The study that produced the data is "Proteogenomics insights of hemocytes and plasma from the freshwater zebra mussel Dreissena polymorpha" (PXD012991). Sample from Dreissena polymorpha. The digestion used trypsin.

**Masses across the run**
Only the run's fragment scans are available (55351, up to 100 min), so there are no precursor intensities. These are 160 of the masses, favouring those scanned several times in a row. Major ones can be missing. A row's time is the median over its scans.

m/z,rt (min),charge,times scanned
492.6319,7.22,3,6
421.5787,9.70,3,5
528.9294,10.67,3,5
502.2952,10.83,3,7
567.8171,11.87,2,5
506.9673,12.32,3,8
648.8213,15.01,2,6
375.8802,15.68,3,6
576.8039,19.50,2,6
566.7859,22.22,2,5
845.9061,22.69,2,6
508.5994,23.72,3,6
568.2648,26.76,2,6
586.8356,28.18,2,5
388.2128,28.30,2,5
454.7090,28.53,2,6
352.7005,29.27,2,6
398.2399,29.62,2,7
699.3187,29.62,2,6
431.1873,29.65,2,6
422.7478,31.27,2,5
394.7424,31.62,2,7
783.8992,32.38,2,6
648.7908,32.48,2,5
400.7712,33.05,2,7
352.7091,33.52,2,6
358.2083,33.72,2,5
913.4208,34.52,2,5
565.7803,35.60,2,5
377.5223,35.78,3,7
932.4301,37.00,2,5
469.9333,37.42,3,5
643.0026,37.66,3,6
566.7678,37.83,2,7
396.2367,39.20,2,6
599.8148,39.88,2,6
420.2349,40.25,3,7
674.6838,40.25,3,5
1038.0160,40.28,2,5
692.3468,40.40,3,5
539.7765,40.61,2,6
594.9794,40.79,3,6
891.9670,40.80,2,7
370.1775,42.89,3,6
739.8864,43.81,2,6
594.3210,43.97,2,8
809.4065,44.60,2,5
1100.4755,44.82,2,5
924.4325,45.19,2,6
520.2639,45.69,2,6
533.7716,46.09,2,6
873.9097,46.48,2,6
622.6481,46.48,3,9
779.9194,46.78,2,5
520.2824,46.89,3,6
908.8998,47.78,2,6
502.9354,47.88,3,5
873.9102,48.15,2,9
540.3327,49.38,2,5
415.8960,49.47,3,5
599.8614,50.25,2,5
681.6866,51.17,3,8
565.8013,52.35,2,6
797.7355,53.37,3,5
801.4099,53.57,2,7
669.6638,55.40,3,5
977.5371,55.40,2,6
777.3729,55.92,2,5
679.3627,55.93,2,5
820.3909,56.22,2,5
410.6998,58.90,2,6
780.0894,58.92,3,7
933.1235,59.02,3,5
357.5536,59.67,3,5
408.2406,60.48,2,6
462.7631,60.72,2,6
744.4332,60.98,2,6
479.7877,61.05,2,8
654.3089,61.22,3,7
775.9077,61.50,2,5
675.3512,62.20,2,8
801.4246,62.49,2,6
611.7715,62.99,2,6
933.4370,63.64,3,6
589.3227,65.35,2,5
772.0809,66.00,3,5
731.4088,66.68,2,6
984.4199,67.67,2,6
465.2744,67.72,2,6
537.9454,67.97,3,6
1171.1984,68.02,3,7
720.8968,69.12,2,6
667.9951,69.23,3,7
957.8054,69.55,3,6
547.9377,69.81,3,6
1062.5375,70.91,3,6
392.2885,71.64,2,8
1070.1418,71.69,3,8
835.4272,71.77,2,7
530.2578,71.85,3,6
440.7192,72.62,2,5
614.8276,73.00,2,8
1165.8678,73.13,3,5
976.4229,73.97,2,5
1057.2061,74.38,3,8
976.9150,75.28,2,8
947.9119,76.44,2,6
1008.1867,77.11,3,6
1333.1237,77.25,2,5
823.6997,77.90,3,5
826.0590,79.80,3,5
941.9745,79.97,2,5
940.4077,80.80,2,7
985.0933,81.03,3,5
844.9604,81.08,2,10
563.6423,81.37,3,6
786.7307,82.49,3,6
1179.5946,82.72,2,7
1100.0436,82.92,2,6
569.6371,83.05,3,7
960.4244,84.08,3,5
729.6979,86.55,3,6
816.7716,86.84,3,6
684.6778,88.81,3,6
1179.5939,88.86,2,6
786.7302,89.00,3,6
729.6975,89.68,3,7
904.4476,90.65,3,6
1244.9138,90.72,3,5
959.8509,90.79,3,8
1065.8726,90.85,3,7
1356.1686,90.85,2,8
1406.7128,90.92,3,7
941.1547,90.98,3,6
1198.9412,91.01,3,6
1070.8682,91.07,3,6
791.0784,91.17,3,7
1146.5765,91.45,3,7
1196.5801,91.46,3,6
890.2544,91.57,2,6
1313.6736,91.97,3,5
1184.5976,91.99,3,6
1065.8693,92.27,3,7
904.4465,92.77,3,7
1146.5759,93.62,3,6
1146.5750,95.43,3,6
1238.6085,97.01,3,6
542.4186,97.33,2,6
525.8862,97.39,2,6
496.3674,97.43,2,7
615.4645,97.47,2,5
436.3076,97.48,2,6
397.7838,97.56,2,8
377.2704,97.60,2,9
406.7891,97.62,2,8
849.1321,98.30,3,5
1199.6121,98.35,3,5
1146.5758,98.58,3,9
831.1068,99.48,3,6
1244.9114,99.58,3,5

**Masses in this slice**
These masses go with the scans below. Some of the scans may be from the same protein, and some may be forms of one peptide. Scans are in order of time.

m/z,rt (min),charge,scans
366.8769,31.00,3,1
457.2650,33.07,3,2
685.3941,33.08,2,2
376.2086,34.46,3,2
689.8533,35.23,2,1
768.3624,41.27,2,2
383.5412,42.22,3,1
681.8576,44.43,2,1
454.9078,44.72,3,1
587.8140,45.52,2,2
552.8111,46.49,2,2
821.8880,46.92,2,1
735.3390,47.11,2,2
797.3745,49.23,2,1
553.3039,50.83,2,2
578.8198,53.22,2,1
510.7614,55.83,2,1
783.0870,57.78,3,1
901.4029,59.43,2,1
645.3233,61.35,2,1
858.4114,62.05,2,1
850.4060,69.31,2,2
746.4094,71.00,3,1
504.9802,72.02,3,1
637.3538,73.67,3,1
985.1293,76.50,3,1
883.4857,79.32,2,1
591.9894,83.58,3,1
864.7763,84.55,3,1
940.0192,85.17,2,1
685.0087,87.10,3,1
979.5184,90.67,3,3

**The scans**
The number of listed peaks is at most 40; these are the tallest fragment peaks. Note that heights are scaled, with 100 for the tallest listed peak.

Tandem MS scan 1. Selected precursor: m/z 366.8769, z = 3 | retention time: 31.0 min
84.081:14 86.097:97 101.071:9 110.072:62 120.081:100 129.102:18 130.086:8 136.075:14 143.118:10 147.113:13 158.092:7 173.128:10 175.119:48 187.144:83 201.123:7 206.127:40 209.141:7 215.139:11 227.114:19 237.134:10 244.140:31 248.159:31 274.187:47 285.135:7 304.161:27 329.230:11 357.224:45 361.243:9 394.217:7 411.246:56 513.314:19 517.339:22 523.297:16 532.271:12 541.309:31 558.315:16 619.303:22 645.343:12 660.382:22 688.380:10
What each peak is:
  86.10 imm L/I
  110.07 imm H
  120.08 imm F
  158.09 y1-NH3
  175.12 y1
  206.13 y3 2+
  209.14 HV-CO internal
  227.11 b2-NH3
  237.13 HV internal
  244.14 b2
  274.19 y2
  285.14 FH internal
  329.23 a3
  357.22 b3
  394.22 y3-NH3
  411.25 y3
  513.31 a5
  523.30 b5-H2O
  541.31 b5
  558.32 y4
  645.34 y5
  660.38 a6
  688.38 b6
Peptide: SRLPSFHVR (99%)

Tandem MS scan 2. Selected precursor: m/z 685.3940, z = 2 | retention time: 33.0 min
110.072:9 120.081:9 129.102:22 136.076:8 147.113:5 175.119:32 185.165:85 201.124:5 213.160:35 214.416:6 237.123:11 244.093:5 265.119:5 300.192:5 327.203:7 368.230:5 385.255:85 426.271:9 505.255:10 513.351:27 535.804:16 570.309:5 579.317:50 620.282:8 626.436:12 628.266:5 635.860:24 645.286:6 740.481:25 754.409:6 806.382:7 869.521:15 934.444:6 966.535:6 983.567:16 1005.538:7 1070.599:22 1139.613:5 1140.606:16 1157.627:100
What each peak is:
  175.12 y1
  185.17 a2
  201.12 LS internal
  213.16 b2
  244.09 NE internal
  300.19 b3
  368.23 y3-NH3
  385.26 y3
  513.35 y4
  535.80 y9 2+
  570.31 y10-H2O 2+
  579.32 y10 2+
  626.44 y5
  635.86 y11 2+
  740.48 y6
  869.52 y7
  966.54 y8-NH3
  983.57 y8
  1070.60 y9
  1139.61 y10-H2O
  1140.61 y10-NH3
  1157.63 y10
Peptide: VLSSNENLKPLR (99%)

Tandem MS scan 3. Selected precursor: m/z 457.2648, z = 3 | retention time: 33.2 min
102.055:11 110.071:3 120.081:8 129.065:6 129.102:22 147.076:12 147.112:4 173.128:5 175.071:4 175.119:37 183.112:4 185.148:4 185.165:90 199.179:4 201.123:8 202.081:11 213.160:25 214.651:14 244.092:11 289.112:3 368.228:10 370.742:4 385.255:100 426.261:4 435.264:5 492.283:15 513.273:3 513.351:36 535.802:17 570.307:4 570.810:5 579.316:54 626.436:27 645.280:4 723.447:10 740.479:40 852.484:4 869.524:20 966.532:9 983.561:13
The same neutral mass as scan 2, at another charge and at about the same time. Shared peaks include scan 2's y3, y4, y5, y6, y7, y8, y9 2+ and y10 2+.
What each peak is:
  102.06 imm E
  147.08 SS-CO internal
  173.13 LS-CO internal
  175.07 SS internal
  175.12 y1
  183.11 LS-H2O internal
  185.17 a2
  201.12 LS internal
  202.08 SN internal
  213.16 b2
  244.09 NE internal
  289.11 SSN internal
  368.23 y3-NH3
  370.74 y6 2+
  385.26 y3
  426.26 y7-H2O 2+
  435.26 y7 2+
  492.28 y8 2+
  513.35 y4
  535.80 y9 2+
  570.31 y10-H2O 2+
  570.81 y10-NH3 2+
  579.32 y10 2+
  626.44 y5
  723.45 y6-NH3
  740.48 y6
  852.48 y7-NH3
  869.52 y7
  966.53 y8-NH3
  983.56 y8
Peptide: VLSSNENLKPLR (99%)

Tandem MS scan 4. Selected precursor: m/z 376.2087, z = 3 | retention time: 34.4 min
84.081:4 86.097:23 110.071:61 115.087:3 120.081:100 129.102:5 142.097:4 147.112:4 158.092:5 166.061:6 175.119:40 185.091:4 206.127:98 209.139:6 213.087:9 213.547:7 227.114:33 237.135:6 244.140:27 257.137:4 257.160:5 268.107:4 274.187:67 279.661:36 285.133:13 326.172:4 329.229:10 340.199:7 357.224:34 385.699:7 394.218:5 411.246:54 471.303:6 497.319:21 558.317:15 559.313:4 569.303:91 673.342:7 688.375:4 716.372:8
What each peak is:
  86.10 imm L/I
  110.07 imm H
  120.08 imm F
  158.09 y1-NH3
  175.12 y1
  185.09 PD-CO internal
  206.13 y3 2+
  209.14 HV-CO internal
  213.09 PD internal
  227.11 b2-NH3
  237.14 HV internal
  244.14 b2
  257.14 FH-CO internal
  257.16 y2-NH3
  274.19 y2
  279.66 y4 2+
  285.13 FH internal
  326.17 LPD internal
  329.23 a3
  340.20 b3-NH3
  357.22 b3
  385.70 y6 2+
  394.22 y3-NH3
  411.25 y3
  558.32 y4
  569.30 b5
  673.34 y5
  688.38 a6
  716.37 b6
Peptide: SRLPDFHVR (99%)

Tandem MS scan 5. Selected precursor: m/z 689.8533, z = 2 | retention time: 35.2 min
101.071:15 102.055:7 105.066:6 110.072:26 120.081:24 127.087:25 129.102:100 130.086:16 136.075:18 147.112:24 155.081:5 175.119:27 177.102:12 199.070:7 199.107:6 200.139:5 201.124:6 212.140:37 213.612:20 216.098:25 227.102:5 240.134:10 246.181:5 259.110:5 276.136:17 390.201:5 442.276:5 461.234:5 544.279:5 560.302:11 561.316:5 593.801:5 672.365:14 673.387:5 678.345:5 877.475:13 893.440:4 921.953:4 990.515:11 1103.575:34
What each peak is:
  102.06 imm E
  120.08 imm F
  129.10 y1-H2O
  130.09 y1-NH3
  147.11 y1
  212.14 b2-CH4SO
  259.11 b2-NH3
  276.14 b2
  390.20 y3
  461.23 y4
  544.28 PEGFL internal
  560.30 y5
  673.39 y6
  877.48 y8
Peptide: KM(ox)PEGFLVANEK (99%)

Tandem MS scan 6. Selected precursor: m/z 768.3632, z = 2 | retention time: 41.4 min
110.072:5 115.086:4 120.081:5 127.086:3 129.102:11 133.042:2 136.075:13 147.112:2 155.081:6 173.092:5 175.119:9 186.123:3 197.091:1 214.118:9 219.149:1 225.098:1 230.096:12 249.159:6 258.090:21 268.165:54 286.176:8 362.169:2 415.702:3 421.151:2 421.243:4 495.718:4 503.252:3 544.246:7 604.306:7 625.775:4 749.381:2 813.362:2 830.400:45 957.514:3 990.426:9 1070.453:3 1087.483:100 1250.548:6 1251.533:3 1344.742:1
What each peak is:
  133.04 imm C(cam)
  136.08 imm Y
  155.08 b2-H2O
  173.09 b2
  175.12 y1
  230.10 PC(cam)-CO internal
  258.09 PC(cam) internal
  268.17 b3-H2O
  286.18 b3
  415.70 y7 2+
  421.15 YPC(cam) internal
  495.72 y8 2+
  503.25 y4
  544.25 y9 2+
  604.31 y5
  625.78 y10 2+
  830.40 y7
  990.43 y8
  1070.45 y9-NH3
  1087.48 y9
  1250.55 y10
Peptide: ATLYPC(cam)PETAQER (99%)

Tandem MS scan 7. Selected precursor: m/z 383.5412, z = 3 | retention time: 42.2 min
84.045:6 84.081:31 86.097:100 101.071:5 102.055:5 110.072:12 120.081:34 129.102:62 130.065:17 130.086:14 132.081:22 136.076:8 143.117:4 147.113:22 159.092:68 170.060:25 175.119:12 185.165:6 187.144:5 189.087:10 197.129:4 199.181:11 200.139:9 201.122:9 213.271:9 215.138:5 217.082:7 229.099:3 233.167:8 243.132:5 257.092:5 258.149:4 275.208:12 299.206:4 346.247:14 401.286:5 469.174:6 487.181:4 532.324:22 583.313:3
What each peak is:
  84.05 imm E-H2O
  84.08 imm K-NH3
  86.10 imm L/I
  102.06 imm E
  129.10 y1-H2O
  130.09 y1-NH3
  147.11 y1
  159.09 imm W
  187.14 TI-CO internal
  189.09 SE-CO internal
  197.13 TI-H2O internal
  200.14 AK internal
  215.14 TI internal
  217.08 SE internal
  258.15 y4-NH3 2+
  275.21 y2
  346.25 y3
  532.32 y4
Peptide: WSETIWAKK (99%)

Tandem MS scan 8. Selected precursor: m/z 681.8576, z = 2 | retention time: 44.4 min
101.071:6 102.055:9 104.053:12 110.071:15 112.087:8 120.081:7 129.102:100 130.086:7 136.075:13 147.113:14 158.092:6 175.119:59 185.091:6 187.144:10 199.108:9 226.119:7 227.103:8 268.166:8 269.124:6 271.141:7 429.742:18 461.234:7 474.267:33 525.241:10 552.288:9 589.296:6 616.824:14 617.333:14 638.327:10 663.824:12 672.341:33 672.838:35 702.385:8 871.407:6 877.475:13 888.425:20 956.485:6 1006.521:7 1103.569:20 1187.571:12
Compared with scan 5, the neutral mass is about 15.99 Da lighter. The peaks in common include that scan's y1, y4 and y8.
What each peak is:
  102.06 imm E
  104.05 imm M
  120.08 imm F
  129.10 y1-H2O
  130.09 y1-NH3
  147.11 y1
  461.23 y4
  552.29 y10 2+
  877.48 y8
  956.49 b9-NH3
  1006.52 y9
  1103.57 y10
Peptide: KMPEGFLVANEK (90%)

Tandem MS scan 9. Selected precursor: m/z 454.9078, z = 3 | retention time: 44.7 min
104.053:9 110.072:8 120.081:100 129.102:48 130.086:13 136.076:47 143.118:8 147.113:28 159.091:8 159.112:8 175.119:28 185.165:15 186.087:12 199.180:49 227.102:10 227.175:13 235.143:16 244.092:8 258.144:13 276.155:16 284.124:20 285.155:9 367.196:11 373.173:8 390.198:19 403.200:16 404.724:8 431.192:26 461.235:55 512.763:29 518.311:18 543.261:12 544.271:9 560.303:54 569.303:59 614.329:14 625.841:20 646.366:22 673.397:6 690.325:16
Against scan 5, the neutral mass is about 15.99 Da lighter. Shared peaks include that scan's y1, y3, y4 and y5.
What each peak is:
  104.05 imm M
  120.08 imm F
  129.10 y1-H2O
  130.09 y1-NH3
  147.11 y1
  258.14 y2-H2O
  276.16 y2
  284.12 PEG internal
  285.16 VAN internal
  373.17 y3-NH3
  390.20 y3
  431.19 PEGF internal
  461.24 y4
  543.26 b5
  560.30 y5
  690.33 b6
Peptide: KMPEGFLVANEK (99%)

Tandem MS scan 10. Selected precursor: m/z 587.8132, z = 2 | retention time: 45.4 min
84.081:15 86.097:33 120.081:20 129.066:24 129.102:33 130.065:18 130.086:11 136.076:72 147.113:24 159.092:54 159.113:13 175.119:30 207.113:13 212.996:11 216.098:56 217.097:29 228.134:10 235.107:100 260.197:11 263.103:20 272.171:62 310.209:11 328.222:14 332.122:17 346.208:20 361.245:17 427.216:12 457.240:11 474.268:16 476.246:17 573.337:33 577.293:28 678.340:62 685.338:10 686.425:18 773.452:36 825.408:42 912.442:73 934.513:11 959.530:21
What each peak is:
  84.08 imm K-NH3
  86.10 imm L/I
  129.10 y1-H2O
  130.09 y1-NH3
  147.11 y1
  159.09 imm W
  216.10 b2
  346.21 y3
  457.24 y4-NH3
  474.27 y4
  573.34 y5
  686.43 y6
  773.45 y7
  959.53 y8
Peptide: TNWSIVQAQK (99%)

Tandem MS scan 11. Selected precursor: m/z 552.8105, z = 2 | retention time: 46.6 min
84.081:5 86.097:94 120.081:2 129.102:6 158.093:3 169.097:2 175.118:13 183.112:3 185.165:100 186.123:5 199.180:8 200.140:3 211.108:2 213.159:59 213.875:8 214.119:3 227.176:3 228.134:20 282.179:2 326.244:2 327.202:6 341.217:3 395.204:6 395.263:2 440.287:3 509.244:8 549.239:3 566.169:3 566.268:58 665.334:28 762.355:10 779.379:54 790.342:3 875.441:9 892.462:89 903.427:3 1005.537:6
What each peak is:
  86.10 imm L/I
  158.09 y1-NH3
  175.12 y1
  185.17 a2
  186.12 NV-CO internal
  199.18 IL-CO internal
  200.14 LN-CO internal
  213.16 b2
  214.12 NV internal
  227.18 IL internal
  228.13 LN internal
  326.24 b3
  327.20 LNV internal
  341.22 ILN internal
  395.20 y3
  440.29 b4
  509.24 y4
  549.24 y5-NH3
  566.27 y5
  665.33 y6
  762.36 y7-NH3
  779.38 y7
  875.44 y8-NH3
  892.46 y8
  1005.54 y9
Peptide: VILNVGNGYR (99%)

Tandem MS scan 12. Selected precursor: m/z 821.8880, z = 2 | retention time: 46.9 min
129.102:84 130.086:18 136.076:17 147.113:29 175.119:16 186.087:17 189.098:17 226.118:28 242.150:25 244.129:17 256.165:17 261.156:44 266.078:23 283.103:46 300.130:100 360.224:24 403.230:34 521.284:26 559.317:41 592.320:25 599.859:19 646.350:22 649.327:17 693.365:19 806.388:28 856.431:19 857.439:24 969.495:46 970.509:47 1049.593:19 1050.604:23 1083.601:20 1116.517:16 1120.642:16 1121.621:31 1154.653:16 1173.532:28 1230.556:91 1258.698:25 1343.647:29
What each peak is: none made
Peptide: unknown
Several fragments fit a peptide of similar m/z: AAIQHATYIIAQVNK (2+), giving y1 147.11, b3 256.17, y2 261.16, y3 360.22, b5 521.28, y5 559.32, b6 592.32, b7 693.37, b8 856.43, y9 1049.59, y10 1120.64

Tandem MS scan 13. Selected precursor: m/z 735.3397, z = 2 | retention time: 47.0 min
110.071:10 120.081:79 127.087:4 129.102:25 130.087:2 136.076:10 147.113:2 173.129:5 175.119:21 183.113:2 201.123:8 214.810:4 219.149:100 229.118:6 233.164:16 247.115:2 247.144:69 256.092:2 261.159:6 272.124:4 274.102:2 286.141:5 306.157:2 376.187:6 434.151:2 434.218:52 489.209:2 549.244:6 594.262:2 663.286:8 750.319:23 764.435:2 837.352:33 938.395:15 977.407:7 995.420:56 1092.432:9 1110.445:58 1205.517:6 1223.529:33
What each peak is:
  120.08 imm F
  175.12 y1
  201.12 LD-CO internal
  219.15 a2
  229.12 LD internal
  233.16 FL-CO internal
  247.14 b2
  256.09 DGT-H2O internal
  261.16 FL internal
  274.10 DGT internal
  286.14 LDG internal
  306.16 y2
  376.19 FLD internal
  434.22 y4
  489.21 y10-H2O 2+
  549.24 y5
  663.29 y6
  750.32 y7
  837.35 y8
  938.40 y9
  977.41 y10-H2O
  995.42 y10
  1092.43 y11-H2O
  1110.45 y11
  1205.52 y12-H2O
  1223.53 y12
Peptide: VFLDGTSSNDGAMR (99%)

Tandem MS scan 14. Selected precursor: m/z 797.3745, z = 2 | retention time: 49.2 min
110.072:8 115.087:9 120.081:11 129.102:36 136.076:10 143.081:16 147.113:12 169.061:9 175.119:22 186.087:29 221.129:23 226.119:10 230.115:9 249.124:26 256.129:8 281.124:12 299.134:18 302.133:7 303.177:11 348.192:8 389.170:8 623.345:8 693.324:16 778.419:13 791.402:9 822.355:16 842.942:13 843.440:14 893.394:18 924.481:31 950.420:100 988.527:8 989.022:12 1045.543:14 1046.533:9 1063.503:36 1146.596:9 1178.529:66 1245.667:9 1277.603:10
What each peak is:
  115.09 a2
  143.08 b2
  175.12 y1
  230.12 b3
  299.13 b4-H2O
  302.13 SVD internal
  303.18 y2
  389.17 SSVD internal
  693.32 y5
  822.36 y6
  893.39 y7
  950.42 y8
  1063.50 y9
  1178.53 y10
  1277.60 y11
Peptide: AASSVDLGAEC(cam)MVQR (99%)

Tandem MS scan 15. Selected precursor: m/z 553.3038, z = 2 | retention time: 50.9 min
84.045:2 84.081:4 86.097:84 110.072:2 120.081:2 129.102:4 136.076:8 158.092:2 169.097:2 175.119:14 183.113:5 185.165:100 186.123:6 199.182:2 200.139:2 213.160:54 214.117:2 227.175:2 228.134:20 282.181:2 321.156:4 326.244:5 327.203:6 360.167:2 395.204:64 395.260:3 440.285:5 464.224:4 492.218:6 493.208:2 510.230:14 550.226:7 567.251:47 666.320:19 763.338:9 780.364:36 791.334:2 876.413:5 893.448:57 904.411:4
Compared with scan 11, this peptide measures about 0.99 Da heavier. Recurring here: that scan's b2, b3, b4, y1 and y3. Shifted by that mass: scan 11's y4 to 510.23, y5 to 567.25, y6 to 666.32, y7 to 780.36, y8 to 893.45.
What each peak is:
  86.10 imm L/I
  136.08 imm Y
  158.09 y1-NH3
  175.12 y1
  185.17 a2
  186.12 NV-CO internal
  199.18 IL-CO internal
  200.14 LN-CO internal
  213.16 b2
  214.12 NV internal
  227.18 IL internal
  228.13 LN internal
  321.16 y2-NH3
  326.24 b3
  327.20 LNV internal
  395.20 y3
  440.29 b4
  492.22 y4-H2O
  493.21 y4-NH3
  510.23 y4
  550.23 y5-NH3
  567.25 y5
  666.32 y6
  763.34 y7-NH3
  780.36 y7
  876.41 y8-NH3
  893.45 y8
Peptide: VILNVGN(deam)GYR (99%)

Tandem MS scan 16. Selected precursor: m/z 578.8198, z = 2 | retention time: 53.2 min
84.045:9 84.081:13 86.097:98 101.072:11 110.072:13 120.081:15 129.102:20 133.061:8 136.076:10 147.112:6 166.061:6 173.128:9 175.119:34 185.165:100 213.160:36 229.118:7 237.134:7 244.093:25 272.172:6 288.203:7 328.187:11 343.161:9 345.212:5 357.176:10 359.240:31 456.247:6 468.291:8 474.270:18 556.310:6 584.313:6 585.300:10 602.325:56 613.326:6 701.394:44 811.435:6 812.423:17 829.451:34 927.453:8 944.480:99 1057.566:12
What each peak is:
  84.05 imm Q-NH3
  86.10 imm L/I
  101.07 imm Q
  175.12 y1
  185.17 a2
  213.16 b2
  229.12 LD internal
  244.09 DQ internal
  288.20 y2
  328.19 b3
  343.16 DQV internal
  357.18 LDQ internal
  359.24 y3
  456.25 b4
  474.27 y4
  584.31 y5-H2O
  585.30 y5-NH3
  602.33 y5
  701.39 y6
  811.44 y7-H2O
  812.42 y7-NH3
  829.45 y7
  927.45 y8-NH3
  944.48 y8
  1057.57 y9
Peptide: VLDQVQDALR (99%)

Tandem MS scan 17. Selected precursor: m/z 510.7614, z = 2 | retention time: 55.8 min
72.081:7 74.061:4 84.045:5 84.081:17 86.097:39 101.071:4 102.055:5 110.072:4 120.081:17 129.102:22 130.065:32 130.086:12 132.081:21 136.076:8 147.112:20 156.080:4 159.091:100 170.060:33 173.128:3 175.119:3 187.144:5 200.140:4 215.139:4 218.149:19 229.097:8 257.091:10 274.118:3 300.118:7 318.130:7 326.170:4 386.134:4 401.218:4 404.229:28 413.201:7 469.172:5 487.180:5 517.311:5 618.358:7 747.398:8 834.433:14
Compared with scan 7, this peptide measures about 128.09 Da lighter. Recurring here: that scan's y1. Shifted by that mass: that scan's y3 to 218.15 (y2 here), y4 to 404.23 (y3 here).
What each peak is:
  74.06 imm T
  84.05 imm E-H2O
  84.08 imm K-NH3
  86.10 imm L/I
  102.06 imm E
  129.10 y1-H2O
  130.09 y1-NH3
  147.11 y1
  159.09 imm W
  187.14 TI-CO internal
  200.14 y2-H2O
  215.14 TI internal
  218.15 y2
  274.12 b2
  300.12 SET-H2O internal
  318.13 SET internal
  401.22 TIW internal
  404.23 y3
  517.31 y4
  618.36 y5
  747.40 y6
  834.43 y7
Peptide: WSETIWAK (99%)

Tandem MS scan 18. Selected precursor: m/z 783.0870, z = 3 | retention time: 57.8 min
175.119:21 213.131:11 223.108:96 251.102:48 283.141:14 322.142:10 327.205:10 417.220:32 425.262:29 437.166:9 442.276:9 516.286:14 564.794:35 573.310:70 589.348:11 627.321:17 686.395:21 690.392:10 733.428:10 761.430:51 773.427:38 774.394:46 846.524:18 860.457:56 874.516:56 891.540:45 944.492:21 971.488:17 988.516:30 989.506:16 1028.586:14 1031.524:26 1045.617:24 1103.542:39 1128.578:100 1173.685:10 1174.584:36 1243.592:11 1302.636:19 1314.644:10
What each peak is: none made
Peptide: no confident match

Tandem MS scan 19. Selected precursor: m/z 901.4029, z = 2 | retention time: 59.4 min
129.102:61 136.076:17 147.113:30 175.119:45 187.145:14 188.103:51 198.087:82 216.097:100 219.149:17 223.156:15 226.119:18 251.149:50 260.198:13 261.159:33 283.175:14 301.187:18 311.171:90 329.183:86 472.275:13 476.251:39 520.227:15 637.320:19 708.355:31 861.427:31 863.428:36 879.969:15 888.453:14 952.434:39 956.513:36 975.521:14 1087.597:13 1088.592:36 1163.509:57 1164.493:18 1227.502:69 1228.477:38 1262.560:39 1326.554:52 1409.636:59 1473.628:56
What each peak is:
  129.10 y1-H2O
  147.11 y1
  188.10 a2
  198.09 b2-H2O
  216.10 b2
  260.20 y2
  261.16 IF internal
  301.19 a3
  311.17 b3-H2O
  329.18 b3
  472.28 y4-CH4SO
  476.25 b4
  637.32 y5
  708.36 y6
  952.43 y8
  1227.50 y10
  1262.56 y11-CH4SO
  1326.55 y11
  1473.63 y12
Peptide: NTIFVC(cam)DEDATM(ox)ELK (99%)

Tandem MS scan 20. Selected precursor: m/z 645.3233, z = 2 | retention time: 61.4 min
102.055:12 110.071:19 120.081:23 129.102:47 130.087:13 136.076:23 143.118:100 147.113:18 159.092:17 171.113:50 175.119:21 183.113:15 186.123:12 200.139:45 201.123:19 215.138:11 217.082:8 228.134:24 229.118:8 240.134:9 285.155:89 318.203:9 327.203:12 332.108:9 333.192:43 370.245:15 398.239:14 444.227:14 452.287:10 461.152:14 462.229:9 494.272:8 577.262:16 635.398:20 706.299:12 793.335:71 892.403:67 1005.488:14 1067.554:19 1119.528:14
What each peak is:
  102.06 imm E
  129.10 y1-H2O
  130.09 y1-NH3
  143.12 a2
  147.11 y1
  159.09 imm W
  171.11 b2
  200.14 IN-CO internal
  217.08 SE internal
  228.13 IN internal
  285.16 b3
  327.20 NLV internal
  332.11 SED internal
  333.19 y2
  370.25 a4
  398.24 b4
  444.23 y3-H2O
  461.15 SEDE internal
  462.23 y3
  577.26 y4
  706.30 y5
  793.34 y6
  892.40 y7
  1005.49 y8
  1119.53 y9
Peptide: GINLVSEDEWK (99%)

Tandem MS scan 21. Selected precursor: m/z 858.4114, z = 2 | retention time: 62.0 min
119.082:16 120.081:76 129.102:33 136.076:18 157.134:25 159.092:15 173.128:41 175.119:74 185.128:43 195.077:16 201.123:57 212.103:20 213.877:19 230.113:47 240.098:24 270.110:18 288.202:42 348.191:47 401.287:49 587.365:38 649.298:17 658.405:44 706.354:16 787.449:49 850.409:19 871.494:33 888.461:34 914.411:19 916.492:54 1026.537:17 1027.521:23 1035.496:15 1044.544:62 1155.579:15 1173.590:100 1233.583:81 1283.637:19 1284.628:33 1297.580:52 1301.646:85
What each peak is:
  120.08 imm F
  136.08 imm Y
  173.13 a2
  175.12 y1
  201.12 b2
  348.19 b3
  649.30 y11 2+
  850.41 y7-CH4SO
  914.41 y7
  1233.58 y11-CH4SO
  1297.58 y11
Peptide: SLFAPTNASM(ox)YNLDR (90%)
Further peaks fit a co-eluting peptide: LATQQEQEEAWIIR (2+), giving b2 185.13, y2 288.20, y3 401.29, y4 587.37, y5 658.41, y6 787.45, y7 916.49, y8 1044.54, y9 1173.59, y10 1301.65

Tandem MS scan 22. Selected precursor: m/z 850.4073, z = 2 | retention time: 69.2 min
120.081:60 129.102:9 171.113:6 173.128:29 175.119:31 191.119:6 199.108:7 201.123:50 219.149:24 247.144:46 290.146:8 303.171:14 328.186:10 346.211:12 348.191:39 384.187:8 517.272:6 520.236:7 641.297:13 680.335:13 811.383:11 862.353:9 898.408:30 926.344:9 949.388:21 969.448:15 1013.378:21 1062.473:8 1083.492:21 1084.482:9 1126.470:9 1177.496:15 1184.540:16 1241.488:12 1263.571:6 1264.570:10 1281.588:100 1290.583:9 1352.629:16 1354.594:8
Compared with scan 21, this peptide measures about 16.01 Da lighter. Recurring here: scan 21's b2, b3 and y1. Moved by the same mass, divided by the ion's charge: scan 21's y7 to 898.41, y11 to 1281.59, y11 2+ to 641.30.
What each peak is:
  120.08 imm F
  171.11 PT-CO internal
  173.13 a2
  175.12 y1
  199.11 PT internal
  201.12 b2
  290.15 y2
  348.19 b3
  384.19 APTN internal
  517.27 y4
  641.30 y11 2+
  680.34 y5
  811.38 y6
  898.41 y7
  969.45 y8
  1083.49 y9
  1184.54 y10
  1263.57 y11-H2O
  1264.57 y11-NH3
  1281.59 y11
  1352.63 y12
Peptide: SLFAPTNASMYNLDR (99%)

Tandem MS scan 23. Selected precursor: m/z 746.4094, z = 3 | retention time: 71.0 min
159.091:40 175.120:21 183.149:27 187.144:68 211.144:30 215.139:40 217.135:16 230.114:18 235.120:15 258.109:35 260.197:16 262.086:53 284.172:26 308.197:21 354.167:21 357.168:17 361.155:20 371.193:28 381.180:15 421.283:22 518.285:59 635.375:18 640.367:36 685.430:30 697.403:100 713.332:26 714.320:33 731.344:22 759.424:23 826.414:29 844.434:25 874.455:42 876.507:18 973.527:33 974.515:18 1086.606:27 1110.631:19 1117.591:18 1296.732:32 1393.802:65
What each peak is:
  183.15 IP-CO internal
  211.14 IP internal
  230.11 a2
  235.12 PH internal
  258.11 b2
  262.09 NM(ox) internal
  284.17 y2
  308.20 IPP internal
  354.17 b3-NH3
  361.16 VNM(ox) internal
  371.19 b3
  421.28 IPPL internal
  518.29 y4
  635.38 PPLLVD internal
  640.37 y11-NH3 2+
  697.40 y12 2+
  713.33 b6-H2O
  714.32 b6-NH3
  731.34 b6
  759.42 y6
  826.41 b7-H2O
  844.43 b7
  874.46 y7
  973.53 y8
  1086.61 y9
  1296.73 y11
  1393.80 y12
Peptide: QEIVNM(ox)IPPLLVDIQPHHK (99%)

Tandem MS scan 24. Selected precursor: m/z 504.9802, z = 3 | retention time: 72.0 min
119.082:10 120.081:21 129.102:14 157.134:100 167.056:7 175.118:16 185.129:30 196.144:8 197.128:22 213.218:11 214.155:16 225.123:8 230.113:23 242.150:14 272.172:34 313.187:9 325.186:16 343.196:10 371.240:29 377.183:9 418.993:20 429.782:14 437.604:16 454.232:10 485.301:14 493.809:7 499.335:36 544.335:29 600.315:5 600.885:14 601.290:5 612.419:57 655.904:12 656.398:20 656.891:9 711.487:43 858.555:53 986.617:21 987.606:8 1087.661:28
What each peak is:
  120.08 imm F
  157.13 a2
  175.12 y1
  185.13 b2
  197.13 VP internal
  214.16 LQ-CO internal
  230.11 TQ internal
  242.15 LQ internal
  272.17 y2
  313.19 b3
  325.19 QLT-H2O internal
  343.20 QLT internal
  371.24 y3
  377.18 TQF internal
  429.78 y7 2+
  485.30 y8-NH3 2+
  493.81 y8 2+
  499.34 y4
  544.34 y9 2+
  612.42 y5
  655.90 y11-H2O 2+
  656.40 y11-NH3 2+
  711.49 y6
  858.56 y7
  986.62 y8
  1087.66 y9
Peptide: ALQLTQFVLKVPR (99%)

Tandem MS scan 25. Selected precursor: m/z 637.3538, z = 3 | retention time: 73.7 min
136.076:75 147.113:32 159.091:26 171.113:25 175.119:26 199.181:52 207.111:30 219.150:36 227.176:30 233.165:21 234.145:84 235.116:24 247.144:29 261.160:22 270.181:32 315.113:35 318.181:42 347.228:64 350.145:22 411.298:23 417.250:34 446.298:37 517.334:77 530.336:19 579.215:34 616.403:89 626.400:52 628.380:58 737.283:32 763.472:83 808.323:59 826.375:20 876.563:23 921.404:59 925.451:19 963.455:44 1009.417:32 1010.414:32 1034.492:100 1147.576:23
What each peak is:
  147.11 y1
  171.11 VA internal
  199.18 a2
  219.15 FV-CO internal
  227.18 b2
  233.17 LF-CO internal
  234.15 y2
  247.14 FV internal
  261.16 LF internal
  270.18 VAV internal
  318.18 FVA internal
  347.23 y3
  350.15 PHD internal
  417.25 FVAV internal
  446.30 y4
  517.33 y5
  579.22 PHDND internal
  616.40 y6
  763.47 y7
  876.56 y8
  963.46 b9
  1034.49 b10
  1147.58 b11
Peptide: ILPHDNDTGALFVAVISK (99%)

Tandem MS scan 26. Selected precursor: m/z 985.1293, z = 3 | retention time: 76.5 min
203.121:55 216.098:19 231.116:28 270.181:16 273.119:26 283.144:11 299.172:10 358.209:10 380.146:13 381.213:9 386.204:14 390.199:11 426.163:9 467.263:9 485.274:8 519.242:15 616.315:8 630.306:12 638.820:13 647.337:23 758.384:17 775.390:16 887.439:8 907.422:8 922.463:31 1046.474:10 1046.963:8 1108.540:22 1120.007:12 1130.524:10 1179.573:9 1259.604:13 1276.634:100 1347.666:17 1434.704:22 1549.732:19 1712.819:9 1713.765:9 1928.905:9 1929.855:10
What each peak is:
  203.12 a2
  216.10 SQ internal
  231.12 b2
  270.18 GLV internal
  273.12 SQG internal
  299.17 QGL internal
  380.15 YDT internal
  386.20 QKE internal
  390.20 y3
  426.16 FYD internal
  519.24 y4
  616.32 b6
  630.31 y5-NH3
  638.82 y10 2+
  647.34 y5
  775.39 y6
  907.42 y15 2+
  922.46 y7
  1046.47 y17 2+
  1108.54 y8
  1120.01 y18 2+
  1179.57 y9
  1259.60 y10-NH3
  1276.63 y10
  1347.67 y11
  1434.70 y12
  1549.73 y13
  1712.82 y14
Peptide: VMSQGLVFYDTYDSAPAWFQKENEK (99%)

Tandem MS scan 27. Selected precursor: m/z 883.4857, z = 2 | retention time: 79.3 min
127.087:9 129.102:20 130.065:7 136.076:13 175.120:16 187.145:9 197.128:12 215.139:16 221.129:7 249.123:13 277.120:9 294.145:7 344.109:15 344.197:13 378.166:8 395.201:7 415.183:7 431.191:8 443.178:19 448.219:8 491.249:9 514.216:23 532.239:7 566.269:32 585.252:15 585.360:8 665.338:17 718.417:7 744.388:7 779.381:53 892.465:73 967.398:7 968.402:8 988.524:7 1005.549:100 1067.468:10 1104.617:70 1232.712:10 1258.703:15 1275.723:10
Compared with scan 11, this peptide measures about 661.35 Da heavier. Recurring here: that scan's y1, y3, y5, y6, y7, y8 and y9.
What each peak is:
  136.08 imm Y
  175.12 y1
  187.15 a2
  197.13 b2-H2O
  215.14 b2
  221.13 TF-CO internal
  249.12 TF internal
  277.12 FE internal
  344.20 b3-H2O
  378.17 TFE internal
  395.20 y3
  448.22 FEK(carb) internal
  491.25 b4
  566.27 y5
  665.34 y6
  744.39 b6-NH3
  779.38 y7
  892.47 y8
  988.52 y9-NH3
  1005.55 y9
  1104.62 y10
  1258.70 y11-NH3
  1275.72 y11
Peptide: ITFEK(carb)VILNVGNGYR (90%)

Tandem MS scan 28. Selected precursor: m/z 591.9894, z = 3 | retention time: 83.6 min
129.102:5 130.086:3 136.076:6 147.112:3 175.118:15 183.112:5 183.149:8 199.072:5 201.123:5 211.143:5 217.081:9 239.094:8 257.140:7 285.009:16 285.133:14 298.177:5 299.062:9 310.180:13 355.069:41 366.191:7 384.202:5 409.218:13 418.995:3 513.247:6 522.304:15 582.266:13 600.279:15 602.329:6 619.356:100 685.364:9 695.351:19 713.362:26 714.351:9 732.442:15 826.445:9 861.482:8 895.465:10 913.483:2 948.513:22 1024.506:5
What each peak is:
  175.12 y1
  183.11 SL-H2O internal
  183.15 LP-CO internal
  199.07 ES-H2O internal
  201.12 SL internal
  211.14 LP internal
  217.08 ES internal
  257.14 a2
  285.13 b2
  298.18 PLS internal
  310.18 y5 2+
  366.19 b3-H2O
  384.20 b3
  409.22 y3
  513.25 b4
  522.30 y4
  582.27 b5-H2O
  600.28 b5
  602.33 y5-NH3
  619.36 y5
  685.36 a6
  695.35 b6-H2O
  713.36 b6
  732.44 y6
  826.45 b7
  861.48 y7
  895.47 b8-H2O
  913.48 b8
  948.51 y8
  1024.51 b9-H2O
Peptide: HFVESLLSELPLSFR (99%)

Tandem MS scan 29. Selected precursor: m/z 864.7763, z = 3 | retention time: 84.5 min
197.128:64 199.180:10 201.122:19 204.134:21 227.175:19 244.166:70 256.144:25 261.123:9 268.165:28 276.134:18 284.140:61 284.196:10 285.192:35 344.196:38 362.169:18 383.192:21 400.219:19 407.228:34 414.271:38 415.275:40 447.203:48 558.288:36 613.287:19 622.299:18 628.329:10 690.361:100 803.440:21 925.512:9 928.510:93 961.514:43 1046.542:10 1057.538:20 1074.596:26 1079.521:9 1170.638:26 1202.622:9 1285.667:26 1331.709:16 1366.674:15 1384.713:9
What each peak is:
  244.17 y2
  268.17 b2-NH3
  285.19 b2
  383.19 b3-NH3
  400.22 b3
  407.23 y3
  447.20 PWY internal
  613.29 b11-H2O 2+
  622.30 b11 2+
  628.33 b5
  690.36 y5
  803.44 y6
  961.51 y8
  1074.60 y9
  1331.71 y11-H2O
Peptide: LK(carb)DVELDDGNTFQISALPWYPK (40%)

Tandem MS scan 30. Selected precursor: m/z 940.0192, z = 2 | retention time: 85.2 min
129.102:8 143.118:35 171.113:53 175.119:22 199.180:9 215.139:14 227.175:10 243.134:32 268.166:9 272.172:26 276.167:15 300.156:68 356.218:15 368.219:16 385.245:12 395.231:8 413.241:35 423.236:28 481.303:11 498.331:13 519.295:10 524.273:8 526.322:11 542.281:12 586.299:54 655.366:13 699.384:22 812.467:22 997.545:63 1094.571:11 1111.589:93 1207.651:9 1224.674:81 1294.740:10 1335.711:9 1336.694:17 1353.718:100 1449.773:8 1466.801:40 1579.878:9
What each peak is: none made
Peptide: not identified

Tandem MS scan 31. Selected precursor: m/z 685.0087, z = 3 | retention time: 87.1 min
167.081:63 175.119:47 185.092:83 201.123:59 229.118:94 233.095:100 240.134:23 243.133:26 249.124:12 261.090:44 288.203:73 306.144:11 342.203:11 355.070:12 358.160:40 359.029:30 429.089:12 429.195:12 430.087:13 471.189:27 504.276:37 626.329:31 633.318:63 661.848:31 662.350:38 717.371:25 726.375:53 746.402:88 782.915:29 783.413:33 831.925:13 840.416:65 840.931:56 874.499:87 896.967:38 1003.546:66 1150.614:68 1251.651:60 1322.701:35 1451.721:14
What each peak is:
  175.12 y1
  201.12 ID-CO internal
  229.12 ID internal
  233.10 a2
  243.13 LE internal
  249.12 TF internal
  261.09 b2
  288.20 y2
  342.20 IDL internal
  358.16 DLE internal
  429.20 DLEA internal
  471.19 b4-H2O
  504.28 y4
  626.33 y10 2+
  633.32 y5
  661.85 y11 2+
  662.35 y11 2+ M+1
  717.37 y12-H2O 2+
  726.38 y12 2+
  746.40 y6
  782.92 y13 2+
  783.41 y13 2+ M+1
  831.93 y14-NH3 2+
  840.42 y14 2+
  874.50 y7
  896.97 y15 2+
  1003.55 y8
  1150.61 y9
  1251.65 y10
  1322.70 y11
  1451.72 y12
Peptide: EMIDLEATFEKIESELR (99%)

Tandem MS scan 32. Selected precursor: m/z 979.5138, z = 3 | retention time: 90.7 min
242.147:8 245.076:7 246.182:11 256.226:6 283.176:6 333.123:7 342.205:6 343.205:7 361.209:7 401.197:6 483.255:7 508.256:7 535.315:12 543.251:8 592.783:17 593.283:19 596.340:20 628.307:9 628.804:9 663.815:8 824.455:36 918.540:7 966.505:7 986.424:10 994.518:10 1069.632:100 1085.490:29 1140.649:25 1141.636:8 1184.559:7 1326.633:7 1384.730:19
What each peak is:
  242.15 LQ internal
  245.08 DE internal
  246.18 y2
  333.12 b3
  342.21 LID internal
  361.21 y3
  483.26 PGSLQ internal
  535.32 y10 2+
  596.34 PGSLQL internal
  986.42 b9
  1069.63 y10
  1085.49 b10
  1140.65 y11
  1184.56 b11
  1326.63 b13
  1384.73 y13
Peptide: SMNPLENEAVVAALIDEAPGSLQLLDVK (90%)

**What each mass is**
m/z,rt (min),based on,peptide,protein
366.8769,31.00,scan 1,SRLPSFHVR,a variant or close relative of SAM-dependent MTase RsmB/NOP-type domain-containing protein (A0A9D4IC68)
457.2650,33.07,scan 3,VLSSNENLKPLR,SAM-dependent MTase RsmB/NOP-type domain-containing protein (A0A9D4IC68)
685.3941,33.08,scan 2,VLSSNENLKPLR,SAM-dependent MTase RsmB/NOP-type domain-containing protein (A0A9D4IC68)
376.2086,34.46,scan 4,SRLPDFHVR,SAM-dependent MTase RsmB/NOP-type domain-containing protein (A0A9D4IC68)
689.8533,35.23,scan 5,KM(ox)PEGFLVANEK,SAM-dependent MTase RsmB/NOP-type domain-containing protein (A0A9D4IC68)
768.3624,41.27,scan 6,ATLYPC(cam)PETAQER,V-type proton ATPase subunit a (A0A9D4RD15)
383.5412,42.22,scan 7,WSETIWAKK,Large ribosomal subunit protein eL14 (A0A9D4DZ23)
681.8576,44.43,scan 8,KMPEGFLVANEK,SAM-dependent MTase RsmB/NOP-type domain-containing protein (A0A9D4IC68)
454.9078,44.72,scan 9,KMPEGFLVANEK,SAM-dependent MTase RsmB/NOP-type domain-containing protein (A0A9D4IC68)
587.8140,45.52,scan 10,TNWSIVQAQK,SAM-dependent MTase RsmB/NOP-type domain-containing protein (A0A9D4IC68)
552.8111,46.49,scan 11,VILNVGNGYR,C1q domain-containing protein (A0A9D4S304)
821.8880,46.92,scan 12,not assigned,-
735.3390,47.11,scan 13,VFLDGTSSNDGAMR,SAM-dependent MTase RsmB/NOP-type domain-containing protein (A0A9D4IC68)
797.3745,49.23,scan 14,AASSVDLGAEC(cam)MVQR,Uncharacterized protein (A0A9D4BIQ5)
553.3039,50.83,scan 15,VILNVGN(deam)GYR,C1q domain-containing protein (A0A9D4S304)
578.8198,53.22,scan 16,VLDQVQDALR,V-type proton ATPase subunit a (A0A9D4RD15)
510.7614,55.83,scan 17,WSETIWAK,Large ribosomal subunit protein eL14 (A0A9D4DZ23)
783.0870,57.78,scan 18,not assigned,-
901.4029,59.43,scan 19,NTIFVC(cam)DEDATM(ox)ELK,Glucosamine-6-phosphate isomerase (A0A9D4QTI7)
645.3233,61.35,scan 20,GINLVSEDEWK,SAM-dependent MTase RsmB/NOP-type domain-containing protein (A0A9D4IC68)
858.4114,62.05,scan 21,SLFAPTNASM(ox)YNLDR,a variant or close relative of SAM-dependent MTase RsmB/NOP-type domain-containing protein (A0A9D4IC68)
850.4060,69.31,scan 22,SLFAPTNASMYNLDR,a variant or close relative of SAM-dependent MTase RsmB/NOP-type domain-containing protein (A0A9D4IC68)
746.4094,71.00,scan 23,QEIVNM(ox)IPPLLVDIQPHHK,SAM-dependent MTase RsmB/NOP-type domain-containing protein (A0A9D4IC68)
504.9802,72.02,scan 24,ALQLTQFVLKVPR,Large ribosomal subunit protein eL14 (A0A9D4DZ23)
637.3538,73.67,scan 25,ILPHDNDTGALFVAVISK,a variant or close relative of SAM-dependent MTase RsmB/NOP-type domain-containing protein (A0A9D4IC68)
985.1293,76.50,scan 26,VMSQGLVFYDTYDSAPAWFQKENEK,SAM-dependent MTase RsmB/NOP-type domain-containing protein (A0A9D4IC68)
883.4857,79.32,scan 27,ITFEK(carb)VILNVGNGYR,C1q domain-containing protein (A0A9D4S304)
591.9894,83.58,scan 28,HFVESLLSELPLSFR,SAM-dependent MTase RsmB/NOP-type domain-containing protein (A0A9D4IC68)
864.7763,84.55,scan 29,LK(carb)DVELDDGNTFQISALPWYPK (only a guess),"SAM-dependent MTase RsmB/NOP-type domain-containing protein (A0A9D4IC68), if the peptide is right"
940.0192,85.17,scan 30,not assigned,-
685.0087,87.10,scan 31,EMIDLEATFEKIESELR,V-type proton ATPase subunit a (A0A9D4RD15)
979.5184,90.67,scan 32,SMNPLENEAVVAALIDEAPGSLQLLDVK,SAM-dependent MTase RsmB/NOP-type domain-containing protein (A0A9D4IC68)

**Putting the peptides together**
- Scans 1, 2, 3, 4, 5, 8, 9, 10, 13, 20, 21, 22, 23, 25, 26, 28 and 32: 13 peptides of SAM-dependent MTase RsmB/NOP-type domain-containing protein (DPMN_169396, A0A9D4IC68) or of its close relatives. Scan 29 may belong here too.
- Scans 6, 16 and 31: 3 peptides of V-type proton ATPase subunit a (DPMN_026949, A0A9D4RD15). These scans cover residues 93-109, 241-253 and 328-337 of its 886 residues.
- Scans 7, 17 and 24: 3 peptides of Large ribosomal subunit protein eL14 (DPMN_171059, A0A9D4DZ23). These scans cover residues 55-67 and 87-95 of its 141 residues.
- Scans 11, 15 and 27: 2 peptides of C1q domain-containing protein (DPMN_013942, A0A9D4S304). These scans cover residues 118-132 of its 221 residues.